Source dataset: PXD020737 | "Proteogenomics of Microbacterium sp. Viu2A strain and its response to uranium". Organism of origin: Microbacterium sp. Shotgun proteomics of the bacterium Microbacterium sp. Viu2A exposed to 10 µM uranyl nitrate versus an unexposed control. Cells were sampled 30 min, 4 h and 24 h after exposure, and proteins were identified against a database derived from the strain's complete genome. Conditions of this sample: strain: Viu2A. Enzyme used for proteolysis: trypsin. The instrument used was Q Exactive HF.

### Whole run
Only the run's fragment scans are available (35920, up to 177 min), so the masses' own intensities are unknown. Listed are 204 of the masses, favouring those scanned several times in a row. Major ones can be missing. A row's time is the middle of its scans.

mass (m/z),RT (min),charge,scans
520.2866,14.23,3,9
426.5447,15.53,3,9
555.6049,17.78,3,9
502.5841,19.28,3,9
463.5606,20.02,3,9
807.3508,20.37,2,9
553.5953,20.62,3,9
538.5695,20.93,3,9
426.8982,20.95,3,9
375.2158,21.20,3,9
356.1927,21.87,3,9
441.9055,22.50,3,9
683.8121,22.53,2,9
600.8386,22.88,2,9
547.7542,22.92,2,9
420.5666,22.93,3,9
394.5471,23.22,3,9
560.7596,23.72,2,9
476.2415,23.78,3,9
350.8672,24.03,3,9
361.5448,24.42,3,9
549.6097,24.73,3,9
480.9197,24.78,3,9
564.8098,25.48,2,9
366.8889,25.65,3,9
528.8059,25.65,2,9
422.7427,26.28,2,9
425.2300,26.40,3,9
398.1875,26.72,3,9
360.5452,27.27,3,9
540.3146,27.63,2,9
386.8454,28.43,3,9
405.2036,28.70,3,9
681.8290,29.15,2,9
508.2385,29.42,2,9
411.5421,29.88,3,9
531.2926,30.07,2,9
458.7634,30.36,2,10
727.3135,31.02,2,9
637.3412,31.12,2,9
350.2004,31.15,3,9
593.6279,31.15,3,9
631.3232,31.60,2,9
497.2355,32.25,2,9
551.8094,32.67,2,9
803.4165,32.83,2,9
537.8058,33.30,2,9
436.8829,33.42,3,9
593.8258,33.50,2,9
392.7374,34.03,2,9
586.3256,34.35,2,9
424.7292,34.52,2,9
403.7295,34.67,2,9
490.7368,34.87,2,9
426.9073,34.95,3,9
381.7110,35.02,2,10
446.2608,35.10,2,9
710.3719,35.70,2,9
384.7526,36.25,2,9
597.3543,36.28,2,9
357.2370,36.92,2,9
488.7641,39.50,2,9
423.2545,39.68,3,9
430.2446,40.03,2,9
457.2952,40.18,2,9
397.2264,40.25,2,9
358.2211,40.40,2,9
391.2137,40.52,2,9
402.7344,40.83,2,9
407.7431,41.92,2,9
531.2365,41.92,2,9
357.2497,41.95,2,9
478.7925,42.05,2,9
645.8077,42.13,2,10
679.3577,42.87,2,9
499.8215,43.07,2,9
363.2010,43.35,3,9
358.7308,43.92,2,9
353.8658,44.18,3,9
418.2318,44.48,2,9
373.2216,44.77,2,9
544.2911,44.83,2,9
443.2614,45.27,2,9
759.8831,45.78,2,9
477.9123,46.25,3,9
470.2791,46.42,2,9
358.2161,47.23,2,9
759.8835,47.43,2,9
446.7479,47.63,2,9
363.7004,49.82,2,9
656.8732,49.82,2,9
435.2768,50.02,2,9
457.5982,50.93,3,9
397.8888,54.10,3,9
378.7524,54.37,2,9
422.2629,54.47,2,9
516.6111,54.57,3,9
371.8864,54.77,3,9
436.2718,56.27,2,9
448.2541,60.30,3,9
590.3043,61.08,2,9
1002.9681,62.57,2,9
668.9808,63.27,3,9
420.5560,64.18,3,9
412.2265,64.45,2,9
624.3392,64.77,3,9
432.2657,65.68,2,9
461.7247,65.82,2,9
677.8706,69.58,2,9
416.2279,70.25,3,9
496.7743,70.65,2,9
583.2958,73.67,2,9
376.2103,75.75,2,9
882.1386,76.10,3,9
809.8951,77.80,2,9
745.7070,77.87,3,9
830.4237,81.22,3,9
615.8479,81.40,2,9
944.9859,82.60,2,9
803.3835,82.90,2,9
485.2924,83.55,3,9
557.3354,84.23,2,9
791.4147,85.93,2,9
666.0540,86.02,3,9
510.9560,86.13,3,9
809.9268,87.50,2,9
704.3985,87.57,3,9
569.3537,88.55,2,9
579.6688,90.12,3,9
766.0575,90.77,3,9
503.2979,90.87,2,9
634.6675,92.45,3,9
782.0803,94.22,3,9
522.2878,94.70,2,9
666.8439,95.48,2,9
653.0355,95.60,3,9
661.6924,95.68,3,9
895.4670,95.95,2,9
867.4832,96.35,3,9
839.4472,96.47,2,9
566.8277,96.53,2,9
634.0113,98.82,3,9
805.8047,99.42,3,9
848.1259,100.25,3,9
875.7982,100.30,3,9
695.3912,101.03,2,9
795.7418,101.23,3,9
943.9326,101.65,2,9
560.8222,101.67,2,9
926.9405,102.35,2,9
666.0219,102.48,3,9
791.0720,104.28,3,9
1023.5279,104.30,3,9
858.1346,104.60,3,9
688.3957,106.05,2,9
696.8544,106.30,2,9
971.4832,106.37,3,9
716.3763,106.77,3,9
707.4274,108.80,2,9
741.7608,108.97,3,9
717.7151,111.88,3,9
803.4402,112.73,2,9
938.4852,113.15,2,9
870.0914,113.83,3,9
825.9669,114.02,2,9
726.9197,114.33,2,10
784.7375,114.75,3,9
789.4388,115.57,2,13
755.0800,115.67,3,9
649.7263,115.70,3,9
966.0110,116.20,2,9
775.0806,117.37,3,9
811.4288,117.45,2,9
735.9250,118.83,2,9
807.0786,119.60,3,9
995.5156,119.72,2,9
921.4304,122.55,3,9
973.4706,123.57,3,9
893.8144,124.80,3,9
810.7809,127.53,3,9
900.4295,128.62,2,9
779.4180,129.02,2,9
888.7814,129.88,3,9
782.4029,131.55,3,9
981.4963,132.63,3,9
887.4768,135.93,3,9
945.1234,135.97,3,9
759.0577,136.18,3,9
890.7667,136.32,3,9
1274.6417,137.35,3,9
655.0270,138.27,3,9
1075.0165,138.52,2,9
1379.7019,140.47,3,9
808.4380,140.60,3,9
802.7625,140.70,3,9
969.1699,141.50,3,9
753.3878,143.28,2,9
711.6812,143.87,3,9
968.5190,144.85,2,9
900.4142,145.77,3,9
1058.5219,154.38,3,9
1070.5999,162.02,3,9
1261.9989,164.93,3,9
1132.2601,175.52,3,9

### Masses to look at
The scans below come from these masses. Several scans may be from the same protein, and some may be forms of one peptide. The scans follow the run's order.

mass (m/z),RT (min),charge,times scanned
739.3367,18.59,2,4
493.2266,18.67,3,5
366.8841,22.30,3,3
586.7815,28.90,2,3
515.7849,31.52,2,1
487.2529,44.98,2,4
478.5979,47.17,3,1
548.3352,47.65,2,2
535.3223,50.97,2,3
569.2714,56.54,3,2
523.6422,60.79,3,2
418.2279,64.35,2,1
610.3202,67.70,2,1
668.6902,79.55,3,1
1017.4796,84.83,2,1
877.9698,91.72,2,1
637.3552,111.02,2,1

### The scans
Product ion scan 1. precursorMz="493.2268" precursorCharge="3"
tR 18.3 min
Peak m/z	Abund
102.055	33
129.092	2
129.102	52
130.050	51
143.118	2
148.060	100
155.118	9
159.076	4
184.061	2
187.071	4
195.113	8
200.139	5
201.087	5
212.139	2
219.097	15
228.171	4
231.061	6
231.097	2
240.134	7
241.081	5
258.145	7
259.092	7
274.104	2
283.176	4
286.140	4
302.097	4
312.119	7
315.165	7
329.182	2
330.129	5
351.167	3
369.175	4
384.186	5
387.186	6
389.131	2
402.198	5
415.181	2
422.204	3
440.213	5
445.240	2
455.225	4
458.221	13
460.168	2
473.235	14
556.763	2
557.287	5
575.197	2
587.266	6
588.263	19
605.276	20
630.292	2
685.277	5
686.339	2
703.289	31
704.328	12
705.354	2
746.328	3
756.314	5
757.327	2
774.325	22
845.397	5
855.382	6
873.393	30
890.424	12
Match: KADSADDAVKEEAE (firm)
Fragment ions:
m/z 148.06: y1
m/z 219.10: y2
m/z 605.28: y5
m/z 200.14: b2
m/z 315.17: b3
m/z 402.20: b4
m/z 473.24: b5
m/z 588.26: b6
m/z 703.29: b7
m/z 774.33: b8
m/z 873.39: b9
m/z 630.29: b12^2+
m/z 130.05: y1-18
m/z 201.09: y2-18
m/z 330.13: y3-18
m/z 587.27: y5-18
m/z 686.34: y6-18
m/z 384.19: b4-18
m/z 455.23: b5-18
m/z 685.28: b7-18
m/z 756.31: b8-18
m/z 855.38: b9-18
m/z 556.76: b11-18^2+
m/z 445.24: a5
m/z 746.33: a8
m/z 845.40: a9
m/z 159.08: internal-SA
m/z 187.07: internal-AD
m/z 228.17: internal-VK
m/z 231.06: internal-DD
m/z 231.10: internal-EE-28
m/z 240.13: internal-KE-18
m/z 241.08: internal-EE-18
m/z 258.15: internal-KE
m/z 259.09: internal-EE
m/z 274.10: internal-ADS
m/z 286.14: internal-DAV
m/z 302.10: internal-ADD
m/z 369.18: internal-KEE-18
m/z 387.19: internal-KEE
m/z 389.13: internal-DSAD
m/z 458.22: internal-KEEA
m/z 102.06: immonium E

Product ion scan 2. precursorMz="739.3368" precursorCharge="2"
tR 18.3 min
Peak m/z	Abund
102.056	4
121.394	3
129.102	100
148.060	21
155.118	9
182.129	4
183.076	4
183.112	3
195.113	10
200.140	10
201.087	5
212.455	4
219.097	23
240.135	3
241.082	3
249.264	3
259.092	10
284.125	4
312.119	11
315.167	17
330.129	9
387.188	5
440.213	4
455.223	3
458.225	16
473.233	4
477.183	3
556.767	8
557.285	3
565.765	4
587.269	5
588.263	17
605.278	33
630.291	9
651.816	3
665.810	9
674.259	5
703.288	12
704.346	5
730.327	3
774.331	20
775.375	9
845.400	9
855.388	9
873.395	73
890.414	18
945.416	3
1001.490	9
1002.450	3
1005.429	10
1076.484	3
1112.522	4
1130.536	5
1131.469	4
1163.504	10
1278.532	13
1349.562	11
Same neutral mass as scan 1, at another charge and at about the same time. Recurring here: scan 1's b6, b7, b8, b9, b12^2+, y1, y2 and y5.
Match: KADSADDAVKEEAE (firm)
Fragment ions:
m/z 148.06: y1
m/z 219.10: y2
m/z 477.18: y4
m/z 605.28: y5
m/z 704.35: y6
m/z 775.38: y7
m/z 890.41: y8
m/z 1005.43: y9
m/z 1076.48: y10
m/z 1163.50: y11
m/z 1278.53: y12
m/z 1349.56: y13
m/z 200.14: b2
m/z 315.17: b3
m/z 473.23: b5
m/z 588.26: b6
m/z 703.29: b7
m/z 774.33: b8
m/z 873.40: b9
m/z 1001.49: b10
m/z 1130.54: b11
m/z 565.77: b11^2+
m/z 630.29: b12^2+
m/z 665.81: b13^2+
m/z 201.09: y2-18
m/z 330.13: y3-18
m/z 587.27: y5-18
m/z 182.13: b2-18
m/z 183.11: b2-17
m/z 455.22: b5-18
m/z 855.39: b9-18
m/z 1112.52: b11-18
m/z 556.77: b11-18^2+
m/z 845.40: a9
m/z 730.33: precursor-18^2+
m/z 241.08: internal-EE-18
m/z 259.09: internal-EE
m/z 387.19: internal-KEE
m/z 458.23: internal-KEEA
m/z 102.06: immonium E

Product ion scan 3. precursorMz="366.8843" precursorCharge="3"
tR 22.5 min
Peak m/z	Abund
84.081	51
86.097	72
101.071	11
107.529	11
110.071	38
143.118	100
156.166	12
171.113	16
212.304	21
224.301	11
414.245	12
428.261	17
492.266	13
Match: GITPLRGTQR (tentative)
Fragment ions:
m/z 414.25: y7^2+
m/z 171.11: b2
m/z 143.12: a2
m/z 428.26: internal-LRGT
m/z 86.10: immonium L/I
m/z 101.07: immonium Q

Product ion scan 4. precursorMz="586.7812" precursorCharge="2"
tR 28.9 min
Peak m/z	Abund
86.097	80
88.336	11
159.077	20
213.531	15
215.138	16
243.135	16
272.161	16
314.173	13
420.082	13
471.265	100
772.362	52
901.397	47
Match: SALEADDPAQR (good)
Fragment ions:
m/z 471.27: y4
m/z 772.36: y7
m/z 901.40: y8
m/z 159.08: b2
m/z 272.16: b3
m/z 215.14: internal-LE-28
m/z 243.14: internal-LE
m/z 314.17: internal-ALE
m/z 86.10: immonium L/I

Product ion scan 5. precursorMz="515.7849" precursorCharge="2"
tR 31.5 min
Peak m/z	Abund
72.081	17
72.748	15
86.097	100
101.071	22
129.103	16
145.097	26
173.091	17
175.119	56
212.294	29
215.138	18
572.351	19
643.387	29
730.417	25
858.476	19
Match: TAQSALANVR (firm)
Fragment ions:
m/z 175.12: y1
m/z 572.35: y5
m/z 643.39: y6
m/z 730.42: y7
m/z 858.48: y8
m/z 173.09: b2
m/z 145.10: a2
m/z 72.08: immonium V
m/z 86.10: immonium L/I
m/z 101.07: immonium Q

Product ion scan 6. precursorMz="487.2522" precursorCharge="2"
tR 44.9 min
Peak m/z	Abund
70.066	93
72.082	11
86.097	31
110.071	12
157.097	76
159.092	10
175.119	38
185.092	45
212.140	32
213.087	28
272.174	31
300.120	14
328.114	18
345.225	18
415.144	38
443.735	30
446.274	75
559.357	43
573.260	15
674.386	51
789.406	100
Match: SPDDITGLR (firm)
Fragment ions:
m/z 175.12: y1
m/z 345.23: y3
m/z 446.27: y4
m/z 559.36: y5
m/z 674.39: y6
m/z 789.41: y7
m/z 443.74: y8^2+
m/z 185.09: b2
m/z 300.12: b3
m/z 415.14: b4
m/z 157.10: a2
m/z 213.09: internal-PD
m/z 328.11: internal-PDD
m/z 70.07: immonium P
m/z 86.10: immonium L/I

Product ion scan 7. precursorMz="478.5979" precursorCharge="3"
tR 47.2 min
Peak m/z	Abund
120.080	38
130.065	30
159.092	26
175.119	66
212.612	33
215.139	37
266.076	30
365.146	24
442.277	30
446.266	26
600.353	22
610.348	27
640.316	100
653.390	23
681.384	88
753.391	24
Match: RPAVWAIAQEHR (good)
Fragment ions:
m/z 175.12: y1
m/z 640.32: y5
m/z 753.39: y6
m/z 610.35: b5
m/z 681.38: b6
m/z 653.39: a6
m/z 159.09: immonium W

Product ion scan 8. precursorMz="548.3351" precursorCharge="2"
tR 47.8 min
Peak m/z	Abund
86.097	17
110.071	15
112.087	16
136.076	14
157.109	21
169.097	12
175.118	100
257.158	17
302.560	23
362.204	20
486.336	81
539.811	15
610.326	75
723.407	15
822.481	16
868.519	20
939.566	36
Match: RAPIGDLVVR (firm)
Fragment ions:
m/z 175.12: y1
m/z 486.34: y4
m/z 868.52: y8
m/z 939.57: y9
m/z 610.33: b6
m/z 723.41: b7
m/z 362.20: b7^2+
m/z 822.48: b8
m/z 157.11: y1-18
m/z 257.16: y2-17
m/z 539.81: precursor-17^2+
m/z 169.10: internal-AP
m/z 86.10: immonium L/I
m/z 112.09: immonium R-17

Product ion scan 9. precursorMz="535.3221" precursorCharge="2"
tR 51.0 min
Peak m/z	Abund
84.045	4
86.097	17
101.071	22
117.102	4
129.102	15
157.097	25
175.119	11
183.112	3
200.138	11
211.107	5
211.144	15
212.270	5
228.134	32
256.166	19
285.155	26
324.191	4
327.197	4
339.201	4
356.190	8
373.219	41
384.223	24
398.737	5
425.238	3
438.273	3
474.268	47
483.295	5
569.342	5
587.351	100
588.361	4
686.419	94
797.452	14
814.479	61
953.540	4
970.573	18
Match: VGVQVLTPTR (firm)
Fragment ions:
m/z 175.12: y1
m/z 373.22: y3
m/z 474.27: y4
m/z 587.35: y5
m/z 686.42: y6
m/z 814.48: y7
m/z 970.57: y9
m/z 157.10: b2
m/z 256.17: b3
m/z 384.22: b4
m/z 483.30: b5
m/z 356.19: y3-17
m/z 569.34: y5-18
m/z 797.45: y7-17
m/z 398.74: y7-18^2+
m/z 953.54: y9-17
m/z 129.10: a2
m/z 200.14: internal-VQ-28
m/z 228.13: internal-VQ
m/z 285.16: internal-GVQ
m/z 84.05: immonium Q-17
m/z 86.10: immonium L/I
m/z 101.07: immonium Q

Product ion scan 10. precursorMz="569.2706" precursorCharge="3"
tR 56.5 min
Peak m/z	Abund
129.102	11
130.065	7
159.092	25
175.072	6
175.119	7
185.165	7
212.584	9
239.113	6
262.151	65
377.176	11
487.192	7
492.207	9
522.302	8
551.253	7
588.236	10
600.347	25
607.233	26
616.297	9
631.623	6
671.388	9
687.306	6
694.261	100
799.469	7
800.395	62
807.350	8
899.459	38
Match: LVTHAYDVLSDDDSR (firm)
Fragment ions:
m/z 175.12: y1
m/z 262.15: y2
m/z 377.18: y3
m/z 492.21: y4
m/z 607.23: y5
m/z 694.26: y6
m/z 807.35: y7
m/z 522.30: b5
m/z 800.40: b7
m/z 899.46: b8
m/z 185.17: a2
m/z 239.11: internal-TH
m/z 487.19: internal-HAYD

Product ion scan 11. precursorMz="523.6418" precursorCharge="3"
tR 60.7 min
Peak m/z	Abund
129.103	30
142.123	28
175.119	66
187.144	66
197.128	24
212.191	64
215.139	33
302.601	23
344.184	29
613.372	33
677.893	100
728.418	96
Match: ITELVAIRQEQLR (good)
Fragment ions:
m/z 175.12: y1
m/z 613.37: y10^2+
m/z 677.89: y11^2+
m/z 728.42: y12^2+
m/z 215.14: b2
m/z 344.18: b3
m/z 197.13: b2-18
m/z 187.14: a2

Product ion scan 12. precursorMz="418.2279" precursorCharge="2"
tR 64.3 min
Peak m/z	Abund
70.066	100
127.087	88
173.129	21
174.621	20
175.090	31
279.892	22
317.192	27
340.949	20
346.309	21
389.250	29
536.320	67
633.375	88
Match: AMPFLTR (firm)
Fragment ions:
m/z 389.25: y3
m/z 536.32: y4
m/z 633.38: y5
m/z 317.19: y5^2+
m/z 175.09: a2
m/z 70.07: immonium P

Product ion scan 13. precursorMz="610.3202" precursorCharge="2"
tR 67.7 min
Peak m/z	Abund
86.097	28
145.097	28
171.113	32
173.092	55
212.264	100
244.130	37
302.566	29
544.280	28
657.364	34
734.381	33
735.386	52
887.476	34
Match: TAAEIPDLYAR (good)
Fragment ions:
m/z 734.38: y6
m/z 173.09: b2
m/z 244.13: b3
m/z 145.10: a2
m/z 86.10: immonium L/I

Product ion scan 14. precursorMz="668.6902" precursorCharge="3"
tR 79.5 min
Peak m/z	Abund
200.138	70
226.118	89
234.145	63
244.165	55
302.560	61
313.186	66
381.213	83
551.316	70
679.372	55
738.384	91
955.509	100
Match: AKSPEPQLAQFQQGLFSK (good)
Fragment ions:
m/z 234.15: y2
m/z 381.21: y3
m/z 551.32: y5
m/z 679.37: y6
m/z 200.14: b2
m/z 738.38: b7
m/z 226.12: internal-PQ
m/z 313.19: internal-KSP

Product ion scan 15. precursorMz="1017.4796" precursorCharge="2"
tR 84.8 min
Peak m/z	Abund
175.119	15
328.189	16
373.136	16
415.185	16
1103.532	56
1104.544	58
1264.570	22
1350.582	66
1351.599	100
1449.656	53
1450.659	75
Match: AADDLVVSC(cam)PEC(cam)GC(cam)ILVR (good)
Fragment ions:
m/z 175.12: y1
m/z 1103.53: y9
m/z 1350.58: y11
m/z 1449.66: y12
m/z 373.14: b4
m/z 328.19: internal-DLV
m/z 1104.54: y9 isotope
m/z 1450.66: y12 isotope

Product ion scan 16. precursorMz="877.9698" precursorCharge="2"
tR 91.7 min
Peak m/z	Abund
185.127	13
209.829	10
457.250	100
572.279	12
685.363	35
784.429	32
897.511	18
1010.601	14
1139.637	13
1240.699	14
Match: LAAGDSTELLVLDPQGR (firm)
Fragment ions:
m/z 457.25: y4
m/z 572.28: y5
m/z 685.36: y6
m/z 784.43: y7
m/z 897.51: y8
m/z 1010.60: y9
m/z 1139.64: y10
m/z 1240.70: y11
m/z 185.13: b2

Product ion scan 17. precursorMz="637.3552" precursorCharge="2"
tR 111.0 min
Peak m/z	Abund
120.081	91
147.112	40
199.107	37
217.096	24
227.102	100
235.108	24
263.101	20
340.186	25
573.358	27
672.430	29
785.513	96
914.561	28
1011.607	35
Match: FDPELVLDVVK (firm)
Fragment ions:
m/z 147.11: y1
m/z 573.36: y5
m/z 672.43: y6
m/z 785.51: y7
m/z 914.56: y8
m/z 1011.61: y9
m/z 263.10: b2
m/z 235.11: a2
m/z 199.11: internal-PE-28
m/z 227.10: internal-PE
m/z 340.19: internal-PEL
m/z 120.08: immonium F

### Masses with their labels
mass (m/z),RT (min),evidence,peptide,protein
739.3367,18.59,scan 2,KADSADDAVKEEAE,rpmC
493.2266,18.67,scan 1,KADSADDAVKEEAE,rpmC
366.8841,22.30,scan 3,GITPLRGTQR (uncertain),"dnaJ, if the peptide is right"
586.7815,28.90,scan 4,SALEADDPAQR,Sensor histidine kinase (A0ACD4B5L7)
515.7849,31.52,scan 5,TAQSALANVR,Sensor histidine kinase (A0ACD4B5L7)
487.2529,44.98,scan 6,SPDDITGLR,Uncharacterized protein (A0ACD4B5A6)
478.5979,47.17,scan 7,RPAVWAIAQEHR,SseB family protein (A0ACD4B9T6)
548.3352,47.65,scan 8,RAPIGDLVVR,Folate-binding protein (A0A4Y4B5U0)
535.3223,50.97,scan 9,VGVQVLTPTR,dnaJ
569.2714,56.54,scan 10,LVTHAYDVLSDDDSR,dnaJ
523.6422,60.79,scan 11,ITELVAIRQEQLR,C4-type zinc ribbon domain-containing protein (A0ACD4BBL3)
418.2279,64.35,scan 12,AMPFLTR,AMP-binding protein (A0AAD3X6T0)
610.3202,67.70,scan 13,TAAEIPDLYAR,Uncharacterized protein (A0ACD4B5A6)
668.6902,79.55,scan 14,AKSPEPQLAQFQQGLFSK,dnaJ
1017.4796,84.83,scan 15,AADDLVVSC(cam)PEC(cam)GC(cam)ILVR,C4-type zinc ribbon domain-containing protein (A0ACD4BBL3)
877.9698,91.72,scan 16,LAAGDSTELLVLDPQGR,Folate-binding protein (A0A4Y4B5U0)
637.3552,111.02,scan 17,FDPELVLDVVK,AMP-binding protein (A0AAD3X6T0)

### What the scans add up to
- Scans 4 and 5: 2 peptides of Sensor histidine kinase (NMQ05_17585, A0ACD4B5L7, Microbacterium maritypicum). These scans cover residues 250-260 and 336-345 of its 440 residues.
- Scans 6 and 13: 2 peptides of Uncharacterized protein (NMQ05_16095, A0ACD4B5A6, Microbacterium maritypicum). These scans cover residues 43-53 and 173-181 of its 220 residues.
- Scans 8 and 16: 2 peptides of Folate-binding protein (MLI01_05320, A0A4Y4B5U0, Microbacterium maritypicum). These scans cover residues 67-83 and 321-330 of its 376 residues.
- Scans 9, 10 and 14: 3 peptides of Molecular chaperone DnaJ (dnaJ, A0ACD4BAN5, Microbacterium maritypicum). These scans cover residues 46-60, 321-330 and 346-363 of its 371 residues. Scan 3 may belong here too.
- Scans 11 and 15: 2 peptides of C4-type zinc ribbon domain-containing protein (NMQ05_08280, A0ACD4BBL3, Microbacterium maritypicum). These scans cover residues 37-49 and 220-237 of its 244 residues.
- Scans 12 and 17: 2 peptides of AMP-binding protein (F6W70_07820, A0AAD3X6T0, Microbacterium maritypicum). These scans cover residues 158-164 and 289-299 of its 566 residues.